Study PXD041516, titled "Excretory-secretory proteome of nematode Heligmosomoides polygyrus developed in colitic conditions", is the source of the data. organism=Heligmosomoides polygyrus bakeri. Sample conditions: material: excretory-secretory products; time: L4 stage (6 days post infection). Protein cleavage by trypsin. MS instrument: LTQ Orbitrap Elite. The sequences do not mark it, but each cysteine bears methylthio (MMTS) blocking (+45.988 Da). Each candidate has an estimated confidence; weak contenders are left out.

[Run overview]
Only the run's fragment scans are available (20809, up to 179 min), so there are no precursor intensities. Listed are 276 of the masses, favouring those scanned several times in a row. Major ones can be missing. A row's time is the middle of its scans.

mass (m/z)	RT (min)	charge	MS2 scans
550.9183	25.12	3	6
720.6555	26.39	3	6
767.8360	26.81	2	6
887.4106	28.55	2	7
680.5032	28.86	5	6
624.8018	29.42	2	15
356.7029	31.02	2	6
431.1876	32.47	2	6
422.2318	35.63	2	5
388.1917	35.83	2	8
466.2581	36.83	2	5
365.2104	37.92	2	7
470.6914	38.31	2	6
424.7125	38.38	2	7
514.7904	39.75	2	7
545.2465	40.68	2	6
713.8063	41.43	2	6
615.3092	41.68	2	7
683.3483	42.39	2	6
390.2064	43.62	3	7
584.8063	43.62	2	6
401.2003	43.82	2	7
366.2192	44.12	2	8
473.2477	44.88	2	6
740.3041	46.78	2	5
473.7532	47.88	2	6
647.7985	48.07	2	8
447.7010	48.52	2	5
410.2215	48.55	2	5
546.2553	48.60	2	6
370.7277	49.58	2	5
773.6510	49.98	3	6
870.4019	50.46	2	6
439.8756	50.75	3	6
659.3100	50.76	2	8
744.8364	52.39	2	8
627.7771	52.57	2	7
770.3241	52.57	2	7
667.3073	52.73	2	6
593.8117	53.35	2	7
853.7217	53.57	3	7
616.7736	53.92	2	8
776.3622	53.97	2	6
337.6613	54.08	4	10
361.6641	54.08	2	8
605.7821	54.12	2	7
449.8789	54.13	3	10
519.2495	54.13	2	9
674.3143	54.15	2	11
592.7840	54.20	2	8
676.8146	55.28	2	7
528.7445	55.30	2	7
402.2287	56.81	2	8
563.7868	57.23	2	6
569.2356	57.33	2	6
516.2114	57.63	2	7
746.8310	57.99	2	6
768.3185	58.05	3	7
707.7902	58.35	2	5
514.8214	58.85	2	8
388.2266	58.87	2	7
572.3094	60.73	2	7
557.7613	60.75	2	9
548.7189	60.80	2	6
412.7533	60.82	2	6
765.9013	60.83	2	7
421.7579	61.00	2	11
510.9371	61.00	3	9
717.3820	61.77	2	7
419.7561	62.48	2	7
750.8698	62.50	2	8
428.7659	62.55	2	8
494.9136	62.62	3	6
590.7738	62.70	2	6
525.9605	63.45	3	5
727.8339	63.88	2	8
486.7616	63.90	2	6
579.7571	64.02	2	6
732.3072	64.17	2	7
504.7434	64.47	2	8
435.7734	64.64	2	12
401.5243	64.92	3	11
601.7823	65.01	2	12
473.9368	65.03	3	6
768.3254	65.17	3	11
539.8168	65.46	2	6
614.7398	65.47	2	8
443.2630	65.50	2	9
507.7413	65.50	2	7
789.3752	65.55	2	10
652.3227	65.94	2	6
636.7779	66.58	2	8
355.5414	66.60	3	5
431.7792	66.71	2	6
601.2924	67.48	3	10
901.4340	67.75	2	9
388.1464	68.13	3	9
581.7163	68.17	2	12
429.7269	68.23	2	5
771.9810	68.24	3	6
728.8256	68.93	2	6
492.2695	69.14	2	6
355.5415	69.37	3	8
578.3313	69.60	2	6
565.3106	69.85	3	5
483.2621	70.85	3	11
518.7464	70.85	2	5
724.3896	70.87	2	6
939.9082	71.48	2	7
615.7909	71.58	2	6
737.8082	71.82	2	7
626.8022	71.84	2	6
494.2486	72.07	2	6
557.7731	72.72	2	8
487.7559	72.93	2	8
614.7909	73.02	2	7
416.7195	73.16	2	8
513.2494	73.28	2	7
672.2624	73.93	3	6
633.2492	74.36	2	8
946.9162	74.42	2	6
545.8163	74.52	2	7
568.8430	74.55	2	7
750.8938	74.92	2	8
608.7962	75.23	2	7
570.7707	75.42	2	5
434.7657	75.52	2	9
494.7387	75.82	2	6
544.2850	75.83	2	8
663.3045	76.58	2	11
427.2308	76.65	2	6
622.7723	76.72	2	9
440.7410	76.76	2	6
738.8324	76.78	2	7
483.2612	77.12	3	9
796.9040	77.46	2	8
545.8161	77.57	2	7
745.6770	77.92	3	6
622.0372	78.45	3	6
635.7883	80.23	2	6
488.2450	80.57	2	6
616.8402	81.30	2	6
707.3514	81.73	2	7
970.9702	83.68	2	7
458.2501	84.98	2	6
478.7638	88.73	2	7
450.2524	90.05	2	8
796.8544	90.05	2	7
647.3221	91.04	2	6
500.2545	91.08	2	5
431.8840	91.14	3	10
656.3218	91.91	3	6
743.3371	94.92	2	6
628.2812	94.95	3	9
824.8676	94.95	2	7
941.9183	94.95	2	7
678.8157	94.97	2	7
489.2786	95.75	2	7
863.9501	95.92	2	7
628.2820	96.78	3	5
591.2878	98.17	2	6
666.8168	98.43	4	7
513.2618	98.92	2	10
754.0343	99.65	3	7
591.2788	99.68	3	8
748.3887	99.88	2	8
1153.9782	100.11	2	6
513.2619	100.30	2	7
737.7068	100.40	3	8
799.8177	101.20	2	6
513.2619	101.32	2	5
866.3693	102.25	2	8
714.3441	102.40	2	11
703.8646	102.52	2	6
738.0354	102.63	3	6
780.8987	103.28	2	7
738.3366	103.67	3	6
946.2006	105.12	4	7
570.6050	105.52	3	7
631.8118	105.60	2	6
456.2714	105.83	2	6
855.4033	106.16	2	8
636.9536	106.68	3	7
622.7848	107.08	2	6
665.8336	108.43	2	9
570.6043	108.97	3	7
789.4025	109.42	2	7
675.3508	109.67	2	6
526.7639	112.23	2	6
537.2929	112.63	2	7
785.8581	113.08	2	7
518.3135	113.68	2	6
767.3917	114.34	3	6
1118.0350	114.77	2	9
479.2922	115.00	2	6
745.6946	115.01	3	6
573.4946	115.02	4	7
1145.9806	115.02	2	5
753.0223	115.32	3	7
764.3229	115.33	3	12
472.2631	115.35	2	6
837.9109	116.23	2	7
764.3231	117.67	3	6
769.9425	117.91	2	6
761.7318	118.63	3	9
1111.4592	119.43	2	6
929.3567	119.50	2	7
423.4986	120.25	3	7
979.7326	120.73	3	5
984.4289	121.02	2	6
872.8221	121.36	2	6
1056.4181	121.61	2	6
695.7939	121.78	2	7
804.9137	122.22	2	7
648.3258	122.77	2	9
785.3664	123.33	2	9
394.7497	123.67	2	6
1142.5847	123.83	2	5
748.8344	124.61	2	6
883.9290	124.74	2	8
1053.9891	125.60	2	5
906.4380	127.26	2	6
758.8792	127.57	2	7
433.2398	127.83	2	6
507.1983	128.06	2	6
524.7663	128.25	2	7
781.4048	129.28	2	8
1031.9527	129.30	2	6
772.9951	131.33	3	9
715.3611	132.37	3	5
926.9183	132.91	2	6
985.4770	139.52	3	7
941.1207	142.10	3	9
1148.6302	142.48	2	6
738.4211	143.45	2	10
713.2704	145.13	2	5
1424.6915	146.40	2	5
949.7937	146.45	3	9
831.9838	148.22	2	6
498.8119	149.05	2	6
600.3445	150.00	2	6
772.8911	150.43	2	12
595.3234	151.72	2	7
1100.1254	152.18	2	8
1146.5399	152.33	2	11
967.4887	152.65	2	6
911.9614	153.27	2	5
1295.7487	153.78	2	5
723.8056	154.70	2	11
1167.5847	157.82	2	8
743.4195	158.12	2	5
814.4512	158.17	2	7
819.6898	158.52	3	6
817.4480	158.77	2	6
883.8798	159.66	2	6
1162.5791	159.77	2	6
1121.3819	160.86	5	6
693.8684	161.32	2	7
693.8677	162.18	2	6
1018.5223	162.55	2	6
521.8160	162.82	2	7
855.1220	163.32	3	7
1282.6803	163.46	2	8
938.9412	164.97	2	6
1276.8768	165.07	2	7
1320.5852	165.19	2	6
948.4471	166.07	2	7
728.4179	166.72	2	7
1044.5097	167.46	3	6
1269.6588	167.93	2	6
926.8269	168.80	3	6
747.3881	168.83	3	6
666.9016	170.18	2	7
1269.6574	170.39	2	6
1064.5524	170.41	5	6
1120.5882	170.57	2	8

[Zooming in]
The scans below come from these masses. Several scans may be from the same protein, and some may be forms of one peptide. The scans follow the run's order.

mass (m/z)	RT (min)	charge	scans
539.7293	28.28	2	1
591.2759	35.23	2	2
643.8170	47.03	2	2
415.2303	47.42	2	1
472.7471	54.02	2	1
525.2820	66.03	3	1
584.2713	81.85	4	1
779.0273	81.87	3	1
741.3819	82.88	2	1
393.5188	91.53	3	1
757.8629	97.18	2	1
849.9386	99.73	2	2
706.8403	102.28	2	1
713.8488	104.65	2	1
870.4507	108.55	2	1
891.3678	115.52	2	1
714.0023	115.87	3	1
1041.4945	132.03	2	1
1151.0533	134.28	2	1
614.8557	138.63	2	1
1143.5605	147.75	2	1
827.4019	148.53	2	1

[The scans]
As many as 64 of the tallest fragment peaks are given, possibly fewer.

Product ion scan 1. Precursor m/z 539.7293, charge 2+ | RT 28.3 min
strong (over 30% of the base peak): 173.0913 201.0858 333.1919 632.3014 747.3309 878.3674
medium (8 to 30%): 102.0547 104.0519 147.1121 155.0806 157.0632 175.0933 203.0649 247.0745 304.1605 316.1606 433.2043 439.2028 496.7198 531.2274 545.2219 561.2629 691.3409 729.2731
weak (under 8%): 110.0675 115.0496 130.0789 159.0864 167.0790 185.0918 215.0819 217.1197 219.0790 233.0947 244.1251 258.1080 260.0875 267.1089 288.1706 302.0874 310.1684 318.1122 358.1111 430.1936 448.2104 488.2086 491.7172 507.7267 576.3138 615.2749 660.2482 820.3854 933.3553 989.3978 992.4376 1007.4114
Matches:
* AEMDAQEER | high, 99%
Labelled peaks:
304.1605: y(2)
433.2043: y(3)
561.2629: y(4)
632.3014: y(5)
747.3309: y(6)
878.3674: y(7)
1007.4114: y(8)
201.0858: b(2)
615.2749: y(5)-17
989.3978: y(8)-18
173.0913: a(2)
219.0790: internal MD-28
247.0745: internal MD
258.1080: internal QE
318.1122: internal MDA
102.0547: imm. E
104.0519: imm. M

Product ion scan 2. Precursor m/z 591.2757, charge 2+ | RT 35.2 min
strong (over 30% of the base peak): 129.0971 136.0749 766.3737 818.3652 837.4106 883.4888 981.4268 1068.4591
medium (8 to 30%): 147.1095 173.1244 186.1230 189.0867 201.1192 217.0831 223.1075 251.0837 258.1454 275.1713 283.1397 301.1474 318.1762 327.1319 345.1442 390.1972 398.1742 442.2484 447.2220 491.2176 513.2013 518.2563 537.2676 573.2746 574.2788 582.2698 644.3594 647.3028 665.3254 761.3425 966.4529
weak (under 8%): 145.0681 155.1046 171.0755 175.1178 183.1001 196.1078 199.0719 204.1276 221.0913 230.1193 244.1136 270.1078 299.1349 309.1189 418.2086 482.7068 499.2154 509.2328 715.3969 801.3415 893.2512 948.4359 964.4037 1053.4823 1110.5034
Matches:
* AGSEATQFDQK | high, 99%
Labelled peaks:
275.1713: y(2)
390.1972: y(3)
537.2676: y(4)
665.3254: y(5)
766.3737: y(6)
837.4106: y(7)
966.4529: y(8)
1053.4823: y(9)
1110.5034: y(10)
345.1442: b(4)
258.1454: y(2)-17
948.4359: y(8)-18
327.1319: b(4)-18
499.2154: b(6)-18
582.2698: p-18^2+

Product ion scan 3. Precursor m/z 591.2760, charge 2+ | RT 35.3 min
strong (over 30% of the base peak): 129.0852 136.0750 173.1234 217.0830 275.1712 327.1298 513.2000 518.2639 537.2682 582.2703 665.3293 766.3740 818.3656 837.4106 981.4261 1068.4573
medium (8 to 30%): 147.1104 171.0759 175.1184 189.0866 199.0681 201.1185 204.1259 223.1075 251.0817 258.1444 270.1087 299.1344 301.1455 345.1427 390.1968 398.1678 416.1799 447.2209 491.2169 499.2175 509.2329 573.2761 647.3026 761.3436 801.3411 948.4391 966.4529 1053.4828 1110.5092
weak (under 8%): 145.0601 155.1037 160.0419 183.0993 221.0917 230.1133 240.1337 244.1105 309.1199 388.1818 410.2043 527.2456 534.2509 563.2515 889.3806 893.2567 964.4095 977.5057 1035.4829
The same precursor as scan 2 and at about the same time. Shared peaks include that scan's y(3), y(4), y(5), y(6), y(7), y(8), y(9) and y(10).
Matches:
* AGSEATQFDQK | high, 99%
Labelled peaks:
147.1104: y(1)
275.1712: y(2)
390.1968: y(3)
537.2682: y(4)
665.3293: y(5)
766.3740: y(6)
837.4106: y(7)
966.4529: y(8)
1053.4828: y(9)
527.2456: y(9)^2+
1110.5092: y(10)
345.1427: b(4)
416.1799: b(5)
258.1444: y(2)-17
410.2043: y(7)-18^2+
948.4391: y(8)-18
1035.4829: y(9)-18
327.1298: b(4)-18
398.1678: b(5)-18
499.2175: b(6)-18
889.3806: b(9)-18
388.1818: a(5)
582.2703: p-18^2+
145.0601: internal GS
189.0866: internal SE-28
217.0830: internal SE
230.1133: internal TQ

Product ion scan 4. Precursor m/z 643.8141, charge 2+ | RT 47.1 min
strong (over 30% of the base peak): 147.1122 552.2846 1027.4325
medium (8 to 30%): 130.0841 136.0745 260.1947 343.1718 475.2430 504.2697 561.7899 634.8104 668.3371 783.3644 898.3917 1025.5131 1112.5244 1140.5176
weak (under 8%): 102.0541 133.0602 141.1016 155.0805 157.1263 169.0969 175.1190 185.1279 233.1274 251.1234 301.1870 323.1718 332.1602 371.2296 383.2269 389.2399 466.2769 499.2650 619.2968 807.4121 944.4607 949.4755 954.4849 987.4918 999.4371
Matches:
* RGEPLDDDEIK | high, 99%
Labelled peaks:
147.1122: y(1)
260.1947: y(2)
389.2399: y(3)
504.2697: y(4)
619.2968: y(5)
944.4607: y(8)
343.1718: b(3)
668.3371: b(6)
783.3644: b(7)
898.3917: b(8)
1027.4325: b(9)
1140.5176: b(10)
130.0841: y(1)-17
371.2296: y(3)-18
1112.5244: y(10)-18
999.4371: a(9)
634.8104: p-18^2+
102.0541: imm. E

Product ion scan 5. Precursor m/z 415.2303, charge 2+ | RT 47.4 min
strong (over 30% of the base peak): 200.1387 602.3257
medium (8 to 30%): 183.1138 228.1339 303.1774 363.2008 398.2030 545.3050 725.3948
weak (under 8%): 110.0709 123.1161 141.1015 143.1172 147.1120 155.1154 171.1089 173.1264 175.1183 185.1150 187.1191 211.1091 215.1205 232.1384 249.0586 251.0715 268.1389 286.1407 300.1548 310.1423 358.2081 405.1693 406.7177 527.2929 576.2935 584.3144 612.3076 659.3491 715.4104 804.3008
Matches:
* NLGEIAGR | fairly high, 95%
Labelled peaks:
175.1183: y(1)
232.1384: y(2)
303.1774: y(3)
545.3050: y(5)
602.3257: y(6)
715.4104: y(7)
358.2081: y(7)^2+
228.1339: b(2)
584.3144: y(6)-18
211.1091: b(2)-17
200.1387: a(2)
406.7177: p-17^2+
300.1548: internal LGE

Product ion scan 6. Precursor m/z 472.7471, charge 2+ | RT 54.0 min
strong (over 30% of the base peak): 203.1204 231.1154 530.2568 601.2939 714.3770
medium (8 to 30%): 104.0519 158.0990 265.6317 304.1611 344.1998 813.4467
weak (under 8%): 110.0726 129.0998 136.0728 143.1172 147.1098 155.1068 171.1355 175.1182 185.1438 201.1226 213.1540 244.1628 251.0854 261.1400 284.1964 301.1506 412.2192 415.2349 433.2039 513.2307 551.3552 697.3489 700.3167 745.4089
Matches:
* MVLAPEER | high, 99%
Labelled peaks:
175.1182: y(1)
304.1611: y(2)
433.2039: y(3)
530.2568: y(4)
265.6317: y(4)^2+
601.2939: y(5)
301.1506: y(5)^2+
714.3770: y(6)
813.4467: y(7)
231.1154: b(2)
344.1998: b(3)
415.2349: b(4)
513.2307: y(4)-17
697.3489: y(6)-17
203.1204: a(2)
284.1964: internal VLA
104.0519: imm. M

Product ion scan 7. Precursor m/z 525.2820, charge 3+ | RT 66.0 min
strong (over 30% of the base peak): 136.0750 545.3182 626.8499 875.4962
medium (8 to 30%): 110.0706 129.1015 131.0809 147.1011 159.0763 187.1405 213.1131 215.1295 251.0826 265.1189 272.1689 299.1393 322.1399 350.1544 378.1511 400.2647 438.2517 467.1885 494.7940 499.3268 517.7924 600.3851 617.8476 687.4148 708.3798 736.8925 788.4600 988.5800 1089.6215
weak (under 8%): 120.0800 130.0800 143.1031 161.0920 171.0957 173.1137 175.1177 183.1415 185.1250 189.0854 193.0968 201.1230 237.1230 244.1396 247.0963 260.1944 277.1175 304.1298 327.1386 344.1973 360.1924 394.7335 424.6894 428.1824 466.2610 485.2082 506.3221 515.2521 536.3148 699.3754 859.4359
Matches:
* TGYYTLSTSTVKPR | fairly high, 90%
Labelled peaks:
175.1177: y(1)
272.1689: y(2)
400.2647: y(3)
600.3851: y(5)
687.4148: y(6)
788.4600: y(7)
394.7335: y(7)^2+
875.4962: y(8)
438.2517: y(8)^2+
988.5800: y(9)
494.7940: y(9)^2+
1089.6215: y(10)
545.3182: y(10)^2+
626.8499: y(11)^2+
708.3798: y(12)^2+
736.8925: y(13)^2+
159.0763: b(2)
322.1399: b(3)
485.2082: b(4)
536.3148: y(10)-18^2+
617.8476: y(11)-18^2+
699.3754: y(12)-18^2+
304.1298: b(3)-18
467.1885: b(4)-18
131.0809: a(2)
161.0920: internal ST-28
189.0854: internal ST
201.1230: internal LS
237.1230: internal YT-28
265.1189: internal YT
428.1824: internal YYT
136.0750: imm. Y

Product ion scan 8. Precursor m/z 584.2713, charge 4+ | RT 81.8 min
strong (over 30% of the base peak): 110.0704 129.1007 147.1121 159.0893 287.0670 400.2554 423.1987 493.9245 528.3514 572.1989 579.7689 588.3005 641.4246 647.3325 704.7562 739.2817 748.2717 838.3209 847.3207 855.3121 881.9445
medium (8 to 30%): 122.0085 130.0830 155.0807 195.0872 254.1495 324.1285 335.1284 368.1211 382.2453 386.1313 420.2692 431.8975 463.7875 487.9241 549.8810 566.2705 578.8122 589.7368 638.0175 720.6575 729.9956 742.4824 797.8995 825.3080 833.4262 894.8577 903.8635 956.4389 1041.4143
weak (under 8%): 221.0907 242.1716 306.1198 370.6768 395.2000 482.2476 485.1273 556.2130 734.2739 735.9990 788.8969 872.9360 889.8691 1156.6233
Matches:
* HGEVCPADWHDDSPTIKPGVK | high, 99%
Labelled peaks:
147.1121: y(1)
400.2554: y(4)
528.3514: y(5)
742.4824: y(7)
420.2692: y(8)^2+
463.7875: y(9)^2+
1156.6233: y(11)
578.8122: y(11)^2+
431.8975: y(12)^3+
493.9245: y(13)^3+
797.8995: y(14)^2+
833.4262: y(15)^2+
881.9445: y(16)^2+
588.3005: y(16)^3+
956.4389: y(17)^2+
195.0872: b(2)
324.1285: b(3)
423.1987: b(4)
572.1989: b(5)
335.1284: b(6)^2+
855.3121: b(8)
589.7368: b(10)^2+
704.7562: b(12)^2+
748.2717: b(13)^2+
847.3207: b(15)^2+
903.8635: b(16)^2+
729.9956: b(20)^3+
129.1007: y(1)-18
382.2453: y(4)-18
788.8969: y(14)-18^2+
872.9360: y(16)-18^2+
306.1198: b(3)-18
838.3209: b(15)-18^2+
894.8577: b(16)-18^2+
579.7689: p-18^4+
155.0807: internal PG
254.1495: internal PGV
368.1211: internal HDD
110.0704: imm. H
159.0893: imm. W

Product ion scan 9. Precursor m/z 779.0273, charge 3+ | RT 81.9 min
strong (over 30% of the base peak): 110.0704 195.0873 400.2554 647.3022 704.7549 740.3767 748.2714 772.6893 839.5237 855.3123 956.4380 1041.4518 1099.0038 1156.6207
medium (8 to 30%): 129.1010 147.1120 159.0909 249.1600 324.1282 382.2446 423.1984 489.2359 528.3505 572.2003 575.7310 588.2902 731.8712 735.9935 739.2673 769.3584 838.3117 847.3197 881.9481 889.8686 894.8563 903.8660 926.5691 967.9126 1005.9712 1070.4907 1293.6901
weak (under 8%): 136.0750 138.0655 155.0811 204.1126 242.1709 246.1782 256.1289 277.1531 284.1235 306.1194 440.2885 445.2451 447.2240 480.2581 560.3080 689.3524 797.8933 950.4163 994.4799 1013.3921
Matches:
* HGEVCPADWHDDSPTIKPGVK picked at isotope +1 | high, 99%
Labelled peaks:
147.1120: y(1)
246.1782: y(2)
400.2554: y(4)
528.3505: y(5)
839.5237: y(8)
926.5691: y(9)
1156.6207: y(11)
1293.6901: y(12)
740.3767: y(13)^2+
797.8933: y(14)^2+
881.9481: y(16)^2+
956.4380: y(17)^2+
1005.9712: y(18)^2+
1070.4907: y(19)^2+
1099.0038: y(20)^2+
195.0873: b(2)
324.1282: b(3)
423.1984: b(4)
572.2003: b(5)
855.3123: b(8)
704.7549: b(12)^2+
748.2714: b(13)^2+
847.3197: b(15)^2+
903.8660: b(16)^2+
967.9126: b(17)^2+
129.1010: y(1)-18
382.2446: y(4)-18
731.8712: y(13)-17^2+
306.1194: b(3)-18
739.2673: b(13)-18^2+
838.3117: b(15)-18^2+
894.8563: b(16)-18^2+
772.6893: p-18^3+
155.0811: internal PG
284.1235: internal PAD
440.2885: internal PTIK
110.0704: imm. H
159.0909: imm. W

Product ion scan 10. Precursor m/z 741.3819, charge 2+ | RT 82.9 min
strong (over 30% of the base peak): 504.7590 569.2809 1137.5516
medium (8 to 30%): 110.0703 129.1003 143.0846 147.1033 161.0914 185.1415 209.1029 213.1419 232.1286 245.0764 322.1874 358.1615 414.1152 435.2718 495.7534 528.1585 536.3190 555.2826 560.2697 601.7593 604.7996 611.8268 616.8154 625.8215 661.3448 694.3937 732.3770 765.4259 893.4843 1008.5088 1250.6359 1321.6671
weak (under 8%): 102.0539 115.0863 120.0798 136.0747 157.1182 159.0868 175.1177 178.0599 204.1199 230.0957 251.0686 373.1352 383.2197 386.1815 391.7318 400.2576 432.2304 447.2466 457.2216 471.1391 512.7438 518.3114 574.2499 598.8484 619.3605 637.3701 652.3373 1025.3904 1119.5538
Matches:
* AHLITTGAQDELAAA | high, 99%
Labelled peaks:
161.0914: y(2)
232.1286: y(3)
209.1029: b(2)
322.1874: b(3)
435.2718: b(4)
536.3190: b(5)
637.3701: b(6)
694.3937: b(7)
765.4259: b(8)
383.2197: b(8)^2+
893.4843: b(9)
447.2466: b(9)^2+
1008.5088: b(10)
504.7590: b(10)^2+
1137.5516: b(11)
569.2809: b(11)^2+
1250.6359: b(12)
625.8215: b(12)^2+
1321.6671: b(13)
661.3448: b(13)^2+
518.3114: b(5)-18
619.3605: b(6)-18
495.7534: b(10)-18^2+
1119.5538: b(11)-18
560.2697: b(11)-18^2+
616.8154: b(12)-18^2+
652.3373: b(13)-18^2+
732.3770: p-18^2+
245.0764: internal DE
358.1615: internal DEL
373.1352: internal QDE
102.0539: imm. E
110.0703: imm. H

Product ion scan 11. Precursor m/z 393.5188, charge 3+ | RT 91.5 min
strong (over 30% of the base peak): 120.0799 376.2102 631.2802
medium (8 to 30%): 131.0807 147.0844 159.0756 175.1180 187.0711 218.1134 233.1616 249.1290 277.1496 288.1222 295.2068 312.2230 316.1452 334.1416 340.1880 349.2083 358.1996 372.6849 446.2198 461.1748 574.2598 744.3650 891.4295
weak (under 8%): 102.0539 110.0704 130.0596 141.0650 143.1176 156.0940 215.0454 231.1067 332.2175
Matches:
* TGEFIGLCHR | high, 99%
Labelled peaks:
175.1180: y(1)
461.1748: y(3)
574.2598: y(4)
631.2802: y(5)
316.1452: y(5)^2+
744.3650: y(6)
372.6849: y(6)^2+
891.4295: y(7)
446.2198: y(7)^2+
159.0756: b(2)
288.1222: b(3)
141.0650: b(2)-18
131.0807: a(2)
187.0711: internal GE
334.1416: internal GEF
102.0539: imm. E
110.0704: imm. H
120.0799: imm. F

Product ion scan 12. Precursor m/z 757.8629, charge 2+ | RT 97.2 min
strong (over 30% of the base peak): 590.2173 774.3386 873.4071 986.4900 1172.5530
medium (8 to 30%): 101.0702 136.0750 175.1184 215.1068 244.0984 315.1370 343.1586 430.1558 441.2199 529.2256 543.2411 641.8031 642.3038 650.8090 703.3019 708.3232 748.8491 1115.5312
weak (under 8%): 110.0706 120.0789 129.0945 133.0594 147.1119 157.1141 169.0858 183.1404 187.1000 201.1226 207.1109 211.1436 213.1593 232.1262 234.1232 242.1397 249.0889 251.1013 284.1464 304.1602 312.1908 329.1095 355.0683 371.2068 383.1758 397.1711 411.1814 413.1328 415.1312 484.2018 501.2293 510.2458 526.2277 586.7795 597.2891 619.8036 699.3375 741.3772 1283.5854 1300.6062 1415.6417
Matches:
* VDQGELVAICHER | fairly high, 90%
Labelled peaks:
175.1184: y(1)
304.1602: y(2)
441.2199: y(3)
590.2173: y(4)
703.3019: y(5)
774.3386: y(6)
873.4071: y(7)
986.4900: y(8)
1115.5312: y(9)
1172.5530: y(10)
586.7795: y(10)^2+
1300.6062: y(11)
650.8090: y(11)^2+
1415.6417: y(12)
708.3232: y(12)^2+
343.1586: b(3)
529.2256: b(5)
642.3038: b(6)
741.3772: b(7)
1283.5854: y(11)-17
641.8031: y(11)-18^2+
501.2293: a(5)
748.8491: p-18^2+
213.1593: internal LV
430.1558: internal DQGE
101.0702: imm. Q
110.0706: imm. H

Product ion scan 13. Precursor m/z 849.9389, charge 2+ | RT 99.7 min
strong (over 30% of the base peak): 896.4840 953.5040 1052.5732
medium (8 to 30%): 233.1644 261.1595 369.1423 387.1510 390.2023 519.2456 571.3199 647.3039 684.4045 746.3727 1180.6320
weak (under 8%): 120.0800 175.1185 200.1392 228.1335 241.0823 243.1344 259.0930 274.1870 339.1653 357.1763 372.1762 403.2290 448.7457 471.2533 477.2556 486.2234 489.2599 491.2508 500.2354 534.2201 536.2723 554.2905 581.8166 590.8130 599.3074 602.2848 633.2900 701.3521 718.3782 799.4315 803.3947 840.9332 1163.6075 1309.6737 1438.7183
Matches:
* FLEEQVGPDLPAEVR | high, 99%
Labelled peaks:
175.1185: y(1)
274.1870: y(2)
403.2290: y(3)
571.3199: y(5)
684.4045: y(6)
799.4315: y(7)
896.4840: y(8)
448.7457: y(8)^2+
953.5040: y(9)
477.2556: y(9)^2+
1052.5732: y(10)
1180.6320: y(11)
1309.6737: y(12)
1438.7183: y(13)
261.1595: b(2)
390.2023: b(3)
519.2456: b(4)
647.3039: b(5)
746.3727: b(6)
803.3947: b(7)
554.2905: y(5)-17
1163.6075: y(11)-17
581.8166: y(11)-18^2+
233.1644: a(2)
491.2508: a(4)
718.3782: a(6)
840.9332: p-18^2+
200.1392: internal QV-28
228.1335: internal QV
241.0823: internal EE-18
243.1344: internal LE
259.0930: internal EE
339.1653: internal EQV-18
357.1763: internal EQV
369.1423: internal EEQ-18
372.1762: internal LEE
387.1510: internal EEQ
500.2354: internal LEEQ
120.0800: imm. F

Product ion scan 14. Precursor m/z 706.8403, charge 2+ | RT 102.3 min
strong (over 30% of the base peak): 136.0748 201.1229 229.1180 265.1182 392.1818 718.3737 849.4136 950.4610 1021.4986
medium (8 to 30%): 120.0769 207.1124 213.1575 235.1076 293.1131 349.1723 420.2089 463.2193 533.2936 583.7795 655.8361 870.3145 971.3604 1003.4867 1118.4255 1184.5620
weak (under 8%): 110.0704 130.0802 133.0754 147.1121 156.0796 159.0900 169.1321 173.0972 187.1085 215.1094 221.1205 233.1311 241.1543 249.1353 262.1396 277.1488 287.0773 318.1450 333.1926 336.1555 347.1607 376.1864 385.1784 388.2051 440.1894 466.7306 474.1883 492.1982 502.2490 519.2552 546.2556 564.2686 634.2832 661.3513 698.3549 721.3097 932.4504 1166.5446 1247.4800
Matches:
* DLYATMGQIASDK | high, 99%
Labelled peaks:
147.1121: y(1)
262.1396: y(2)
349.1723: y(3)
420.2089: y(4)
533.2936: y(5)
661.3513: y(6)
718.3737: y(7)
849.4136: y(8)
950.4610: y(9)
1021.4986: y(10)
1184.5620: y(11)
229.1180: b(2)
392.1818: b(3)
463.2193: b(4)
564.2686: b(5)
932.4504: y(9)-18
466.7306: y(9)-18^2+
1003.4867: y(10)-18
502.2490: y(10)-18^2+
1166.5446: y(11)-18
583.7795: y(11)-18^2+
546.2556: b(5)-18
201.1229: a(2)
207.1124: internal YA-28
235.1076: internal YA
318.1450: internal YAT-18
336.1555: internal YAT
136.0748: imm. Y

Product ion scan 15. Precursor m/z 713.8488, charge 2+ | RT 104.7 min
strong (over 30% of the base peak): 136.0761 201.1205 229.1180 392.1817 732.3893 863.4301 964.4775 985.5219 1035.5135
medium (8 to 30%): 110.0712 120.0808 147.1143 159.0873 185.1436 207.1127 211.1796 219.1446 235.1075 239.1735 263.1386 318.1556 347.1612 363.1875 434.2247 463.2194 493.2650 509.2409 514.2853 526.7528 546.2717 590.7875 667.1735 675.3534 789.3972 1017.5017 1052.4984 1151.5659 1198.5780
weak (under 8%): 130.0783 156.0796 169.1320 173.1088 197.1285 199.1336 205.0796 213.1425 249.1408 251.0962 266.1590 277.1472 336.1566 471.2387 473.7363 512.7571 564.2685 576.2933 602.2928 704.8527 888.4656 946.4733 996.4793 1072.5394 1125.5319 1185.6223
Matches:
* DLYATMGQIASEK | high, 99%
Labelled peaks:
147.1143: y(1)
363.1875: y(3)
434.2247: y(4)
732.3893: y(7)
863.4301: y(8)
964.4775: y(9)
1035.5135: y(10)
1198.5780: y(11)
229.1180: b(2)
392.1817: b(3)
463.2194: b(4)
564.2685: b(5)
946.4733: y(9)-18
473.7363: y(9)-18^2+
1017.5017: y(10)-18
590.7875: y(11)-18^2+
201.1205: a(2)
207.1127: internal YA-28
235.1075: internal YA
336.1566: internal YAT
136.0761: imm. Y

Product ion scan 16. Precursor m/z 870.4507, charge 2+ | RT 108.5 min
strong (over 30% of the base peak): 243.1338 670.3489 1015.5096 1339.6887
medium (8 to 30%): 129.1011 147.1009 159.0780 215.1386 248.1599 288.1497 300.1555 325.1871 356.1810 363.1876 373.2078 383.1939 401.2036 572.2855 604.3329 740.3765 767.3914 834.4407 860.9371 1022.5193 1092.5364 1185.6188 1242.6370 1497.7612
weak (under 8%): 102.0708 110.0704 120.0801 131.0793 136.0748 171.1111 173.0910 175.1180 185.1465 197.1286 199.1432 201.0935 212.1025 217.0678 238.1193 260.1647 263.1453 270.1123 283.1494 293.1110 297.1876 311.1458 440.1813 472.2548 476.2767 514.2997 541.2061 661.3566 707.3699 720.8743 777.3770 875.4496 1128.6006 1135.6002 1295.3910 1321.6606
Matches:
* LEGTPGGIFTYGAIDTK | fairly high, 90%
Labelled peaks:
248.1599: y(2)
363.1876: y(3)
476.2767: y(4)
604.3329: y(6)
767.3914: y(7)
1015.5096: y(9)
1128.6006: y(10)
1185.6188: y(11)
1242.6370: y(12)
1339.6887: y(13)
670.3489: y(13)^2+
720.8743: y(14)^2+
1497.7612: y(15)
243.1338: b(2)
300.1555: b(3)
401.2036: b(4)
129.1011: y(1)-18
740.3765: y(15)-18^2+
383.1939: b(4)-18
707.3699: b(8)-18
215.1386: a(2)
373.2078: a(4)
159.0780: internal GT
171.1111: internal GI
212.1025: internal PGG
325.1871: internal PGGI
472.2548: internal PGGIF
120.0801: imm. F
136.0748: imm. Y

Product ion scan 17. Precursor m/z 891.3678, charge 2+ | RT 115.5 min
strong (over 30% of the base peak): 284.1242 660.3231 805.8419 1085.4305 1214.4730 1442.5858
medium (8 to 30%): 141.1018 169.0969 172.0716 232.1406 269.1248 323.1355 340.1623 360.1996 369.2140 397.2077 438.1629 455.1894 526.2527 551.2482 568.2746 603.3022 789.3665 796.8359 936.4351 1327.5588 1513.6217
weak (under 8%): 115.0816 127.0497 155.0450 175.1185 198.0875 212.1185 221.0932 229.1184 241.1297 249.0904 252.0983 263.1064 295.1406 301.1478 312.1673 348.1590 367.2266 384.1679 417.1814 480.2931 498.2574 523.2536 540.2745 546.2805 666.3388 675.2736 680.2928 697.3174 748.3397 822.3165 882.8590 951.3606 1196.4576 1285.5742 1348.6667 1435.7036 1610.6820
Matches:
* GNPADLECFEGGWQGR | high, 99%
Labelled peaks:
175.1185: y(1)
232.1406: y(2)
360.1996: y(3)
546.2805: y(4)
603.3022: y(5)
660.3231: y(6)
789.3665: y(7)
936.4351: y(8)
1085.4305: y(9)
1214.4730: y(10)
1327.5588: y(11)
1442.5858: y(12)
1513.6217: y(13)
1610.6820: y(14)
805.8419: y(14)^2+
172.0716: b(2)
269.1248: b(3)
340.1623: b(4)
455.1894: b(5)
568.2746: b(6)
697.3174: b(7)
1196.4576: y(10)-18
796.8359: y(14)-18^2+
155.0450: b(2)-17
252.0983: b(3)-17
323.1355: b(4)-17
438.1629: b(5)-17
551.2482: b(6)-17
680.2928: b(7)-17
241.1297: a(3)
312.1673: a(4)
882.8590: p-17^2+
141.1018: internal PA-28
169.0969: internal PA
229.1184: internal DL
284.1242: internal PAD
397.2077: internal PADL
526.2527: internal PADLE

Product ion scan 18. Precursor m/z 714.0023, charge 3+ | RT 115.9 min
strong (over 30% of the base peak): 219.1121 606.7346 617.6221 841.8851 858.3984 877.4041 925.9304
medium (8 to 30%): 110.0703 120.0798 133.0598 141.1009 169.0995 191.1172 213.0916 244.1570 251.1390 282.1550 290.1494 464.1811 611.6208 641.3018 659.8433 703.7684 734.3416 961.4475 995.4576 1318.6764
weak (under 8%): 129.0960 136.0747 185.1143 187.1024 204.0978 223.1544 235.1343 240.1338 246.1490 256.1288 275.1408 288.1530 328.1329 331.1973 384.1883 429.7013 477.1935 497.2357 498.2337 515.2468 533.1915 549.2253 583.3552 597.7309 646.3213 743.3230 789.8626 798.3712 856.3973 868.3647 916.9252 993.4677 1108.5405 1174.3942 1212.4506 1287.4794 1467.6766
Matches:
* FAAPASQCPIIHPDWESPK | high, 99%
Labelled peaks:
331.1973: y(3)
646.3213: y(5)
858.3984: y(7)
429.7013: y(7)^2+
995.4576: y(8)
498.2337: y(8)^2+
1108.5405: y(9)
1318.6764: y(11)
659.8433: y(11)^2+
1467.6766: y(12)
734.3416: y(12)^2+
798.3712: y(13)^2+
841.8851: y(14)^2+
877.4041: y(15)^2+
925.9304: y(16)^2+
617.6221: y(16)^3+
961.4475: y(17)^2+
641.3018: y(17)^3+
219.1121: b(2)
290.1494: b(3)
789.8626: y(13)-17^2+
916.9252: y(16)-18^2+
191.1172: a(2)
240.1338: internal AAP
256.1288: internal PAS
384.1883: internal PASQ
110.0703: imm. H
120.0798: imm. F

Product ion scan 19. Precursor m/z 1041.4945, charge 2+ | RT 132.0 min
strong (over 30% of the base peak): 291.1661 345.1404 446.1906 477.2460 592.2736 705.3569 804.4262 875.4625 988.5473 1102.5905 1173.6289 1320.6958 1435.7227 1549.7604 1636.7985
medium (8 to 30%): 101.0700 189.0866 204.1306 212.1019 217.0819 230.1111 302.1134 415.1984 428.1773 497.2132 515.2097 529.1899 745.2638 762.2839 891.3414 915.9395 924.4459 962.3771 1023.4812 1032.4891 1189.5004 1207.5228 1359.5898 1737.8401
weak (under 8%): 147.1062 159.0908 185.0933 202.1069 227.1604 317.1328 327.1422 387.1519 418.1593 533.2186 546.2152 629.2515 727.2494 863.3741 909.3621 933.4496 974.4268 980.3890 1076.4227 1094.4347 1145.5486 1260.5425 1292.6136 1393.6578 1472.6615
Matches:
* SEQTSNDFANIAVLDWSGK | high, 99%
Labelled peaks:
291.1661: y(3)
477.2460: y(4)
592.2736: y(5)
705.3569: y(6)
804.4262: y(7)
875.4625: y(8)
988.5473: y(9)
1102.5905: y(10)
1173.6289: y(11)
1320.6958: y(12)
1435.7227: y(13)
1549.7604: y(14)
1636.7985: y(15)
1737.8401: y(16)
933.4496: y(17)^2+
217.0819: b(2)
345.1404: b(3)
446.1906: b(4)
533.2186: b(5)
762.2839: b(7)
909.3621: b(8)
980.3890: b(9)
1094.4347: b(10)
1207.5228: b(11)
924.4459: y(17)-18^2+
428.1773: b(4)-18
515.2097: b(5)-18
629.2515: b(6)-18
745.2638: b(7)-17
891.3414: b(8)-18
962.3771: b(9)-18
1076.4227: b(10)-18
1260.5425: b(12)-18
189.0866: a(2)
1032.4891: p-18^2+
302.1134: internal DW
415.1984: internal LDW
418.1593: internal TSND
101.0700: imm. Q
159.0908: imm. W

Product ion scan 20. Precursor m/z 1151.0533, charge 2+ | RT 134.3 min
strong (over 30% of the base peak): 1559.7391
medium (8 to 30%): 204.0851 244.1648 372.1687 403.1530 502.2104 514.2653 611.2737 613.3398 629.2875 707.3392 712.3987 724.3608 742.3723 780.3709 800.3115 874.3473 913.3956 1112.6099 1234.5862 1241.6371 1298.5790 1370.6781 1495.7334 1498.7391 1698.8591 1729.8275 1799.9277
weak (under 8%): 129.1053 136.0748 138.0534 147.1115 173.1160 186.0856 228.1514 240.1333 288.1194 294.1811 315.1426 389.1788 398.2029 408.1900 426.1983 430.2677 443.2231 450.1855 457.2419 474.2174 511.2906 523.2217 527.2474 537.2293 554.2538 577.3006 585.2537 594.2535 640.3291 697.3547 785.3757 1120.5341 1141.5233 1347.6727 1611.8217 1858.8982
Matches:
* GSINAEGLPDINWDELM(ox)SVPK | high, 99%
Labelled peaks:
147.1115: y(1)
244.1648: y(2)
430.2677: y(4)
577.3006: y(5)
1120.5341: y(9)
1234.5862: y(10)
1347.6727: y(11)
1559.7391: y(13)
780.3709: y(13)^2+
1729.8275: y(15)
1858.8982: y(16)
443.2231: b(5)
629.2875: b(7)
742.3723: b(8)
1495.7334: y(13)-64
240.1333: b(3)-18
426.1983: b(5)-17
554.2538: b(6)-18
611.2737: b(7)-18
724.3608: b(8)-18
186.0856: internal NA

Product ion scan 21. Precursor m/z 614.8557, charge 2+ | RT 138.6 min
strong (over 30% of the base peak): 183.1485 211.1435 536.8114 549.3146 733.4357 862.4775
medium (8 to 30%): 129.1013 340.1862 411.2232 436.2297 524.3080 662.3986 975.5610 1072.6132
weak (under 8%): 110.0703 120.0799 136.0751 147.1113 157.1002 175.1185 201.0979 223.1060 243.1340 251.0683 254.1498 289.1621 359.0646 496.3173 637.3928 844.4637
Matches:
* GVPIEAIIFGGR | high, 99%
Labelled peaks:
175.1185: y(1)
289.1621: y(3)
436.2297: y(4)
549.3146: y(5)
662.3986: y(6)
733.4357: y(7)
862.4775: y(8)
975.5610: y(9)
1072.6132: y(10)
536.8114: y(10)^2+
254.1498: b(3)
844.4637: y(8)-18
129.1013: a(2)
183.1485: internal PI-28
211.1435: internal PI
243.1340: internal IE
340.1862: internal PIE
411.2232: internal PIEA
524.3080: internal PIEAI
637.3928: internal PIEAII
120.0799: imm. F

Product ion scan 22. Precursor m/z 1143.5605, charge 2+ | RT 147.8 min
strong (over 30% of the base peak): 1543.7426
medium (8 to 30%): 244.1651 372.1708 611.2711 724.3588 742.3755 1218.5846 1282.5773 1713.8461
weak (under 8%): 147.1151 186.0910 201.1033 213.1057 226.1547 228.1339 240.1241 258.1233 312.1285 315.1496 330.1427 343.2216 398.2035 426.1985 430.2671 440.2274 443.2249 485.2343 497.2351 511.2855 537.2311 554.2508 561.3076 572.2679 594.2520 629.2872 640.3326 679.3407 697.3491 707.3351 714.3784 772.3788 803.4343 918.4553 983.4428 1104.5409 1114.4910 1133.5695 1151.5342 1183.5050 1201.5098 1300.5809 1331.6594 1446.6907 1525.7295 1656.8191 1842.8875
Matches:
* GSINAEGLPDINWDELMSVPK picked at isotope +1 | high, 99%
Labelled peaks:
147.1151: y(1)
244.1651: y(2)
430.2671: y(4)
561.3076: y(5)
803.4343: y(7)
918.4553: y(8)
1104.5409: y(9)
1218.5846: y(10)
1331.6594: y(11)
1446.6907: y(12)
1543.7426: y(13)
772.3788: y(13)^2+
1656.8191: y(14)
1713.8461: y(15)
1842.8875: y(16)
443.2249: b(5)
572.2679: b(6)
629.2872: b(7)
742.3755: b(8)
226.1547: y(2)-18
1525.7295: y(13)-18
426.1985: b(5)-17
554.2508: b(6)-18
611.2711: b(7)-18
724.3588: b(8)-18
714.3784: a(8)
228.1339: internal IN

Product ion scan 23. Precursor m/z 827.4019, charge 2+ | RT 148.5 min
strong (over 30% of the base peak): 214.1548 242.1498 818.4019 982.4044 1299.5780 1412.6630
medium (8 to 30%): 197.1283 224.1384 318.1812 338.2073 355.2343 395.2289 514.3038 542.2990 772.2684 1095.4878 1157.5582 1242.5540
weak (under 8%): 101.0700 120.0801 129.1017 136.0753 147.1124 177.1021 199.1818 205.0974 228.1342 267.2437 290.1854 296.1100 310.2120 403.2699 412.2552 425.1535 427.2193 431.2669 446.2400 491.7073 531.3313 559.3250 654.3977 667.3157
Matches:
* QLIGFLPLSEMECK | fairly high, 90%
Labelled peaks:
147.1124: y(1)
296.1100: y(2)
425.1535: y(3)
772.2684: y(6)
982.4044: y(8)
491.7073: y(8)^2+
1095.4878: y(9)
1242.5540: y(10)
1299.5780: y(11)
1412.6630: y(12)
242.1498: b(2)
355.2343: b(3)
412.2552: b(4)
559.3250: b(5)
129.1017: y(1)-18
224.1384: b(2)-18
338.2073: b(3)-17
395.2289: b(4)-17
542.2990: b(5)-17
654.3977: b(6)-18
101.0700: a(1)
214.1548: a(2)
531.3313: a(5)
818.4019: p-18^2+
177.1021: internal GF-28
205.0974: internal GF
318.1812: internal IGF
427.2193: internal PLSE
431.2669: internal LIGF
120.0801: imm. F

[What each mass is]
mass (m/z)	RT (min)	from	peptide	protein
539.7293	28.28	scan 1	AEMDAQEER	Phosphoenolpyruvate carboxykinase [GTP] (A0A183FUW9)
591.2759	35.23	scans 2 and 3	AGSEATQFDQK	EF-hand domain-containing protein (A0A183FHT1)
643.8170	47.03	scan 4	RGEPLDDDEIK	EF-hand domain-containing protein (A0A183FHT1)
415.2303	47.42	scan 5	NLGEIAGR	Transforming growth factor beta mimic 7 (A0A2P1IQ85)
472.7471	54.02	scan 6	MVLAPEER	Peptidase_M13 domain-containing protein (A0A183FV57)
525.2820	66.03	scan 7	TGYYTLSTSTVKPR	Transforming growth factor beta mimic 7 (A0A2P1IQ85)
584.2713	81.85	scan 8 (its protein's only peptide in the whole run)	HGEVCPADWHDDSPTIKPGVK	thioredoxin-dependent peroxiredoxin (A0A183FQZ8) (rests on one peptide)
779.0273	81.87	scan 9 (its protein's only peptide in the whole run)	HGEVCPADWHDDSPTIKPGVK picked at isotope +1	thioredoxin-dependent peroxiredoxin (A0A183FQZ8) (rests on one peptide)
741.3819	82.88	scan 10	AHLITTGAQDELAAA	EF-hand domain-containing protein (A0A183FHT1)
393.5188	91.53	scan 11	TGEFIGLCHR	Transforming growth factor beta mimic 7 (A0A2P1IQ85)
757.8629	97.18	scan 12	VDQGELVAICHER	Transforming growth factor beta mimic 7 (A0A2P1IQ85)
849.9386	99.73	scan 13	FLEEQVGPDLPAEVR	Phosphoenolpyruvate carboxykinase [GTP] (A0A183FUW9)
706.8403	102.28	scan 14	DLYATMGQIASDK	EF-hand domain-containing protein (A0A183FHT1)
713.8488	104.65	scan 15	DLYATMGQIASEK	a variant or close relative of EF-hand domain-containing protein (A0A183FHT1)
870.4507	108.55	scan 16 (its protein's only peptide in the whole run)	LEGTPGGIFTYGAIDTK	Peptidase A1 domain-containing protein (A0A183FFX8) (rests on one peptide)
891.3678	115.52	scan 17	GNPADLECFEGGWQGR	Transforming growth factor beta mimic 7 (A0A2P1IQ85)
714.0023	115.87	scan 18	FAAPASQCPIIHPDWESPK	Phosphoenolpyruvate carboxykinase [GTP] (A0A183FUW9)
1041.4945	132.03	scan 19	SEQTSNDFANIAVLDWSGK	Transforming growth factor beta mimic 7 (A0A2P1IQ85)
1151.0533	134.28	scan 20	GSINAEGLPDINWDELM(ox)SVPK	Phosphoenolpyruvate carboxykinase [GTP] (A0A183FUW9)
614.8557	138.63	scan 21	GVPIEAIIFGGR	Phosphoenolpyruvate carboxykinase [GTP] (A0A183FUW9)
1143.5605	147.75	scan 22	GSINAEGLPDINWDELMSVPK picked at isotope +1	Phosphoenolpyruvate carboxykinase [GTP] (A0A183FUW9)
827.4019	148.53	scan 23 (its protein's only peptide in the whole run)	QLIGFLPLSEMECK	Saposin B-type domain-containing protein (A0A183F700) (rests on one peptide)

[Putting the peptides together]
- Scans 1, 13, 18, 20, 21 and 22: 5 peptides of Phosphoenolpyruvate carboxykinase [GTP] (A0A183FUW9). These scans cover residues 401-431, 557-577 and 590-613 of its 617 residues.
- Scans 2, 3, 4, 10, 14 and 15: 5 peptides of EF-hand domain-containing protein (HPBE_LOCUS6372, A0A183FHT1) or of its close relatives.
- Scans 5, 7, 11, 12, 17 and 19: 6 peptides of Transforming growth factor beta mimic 7 (A0A2P1IQ85). These scans cover residues 71-80, 231-243, 369-382, 405-412, 450-468 and 561-576 of its 599 residues.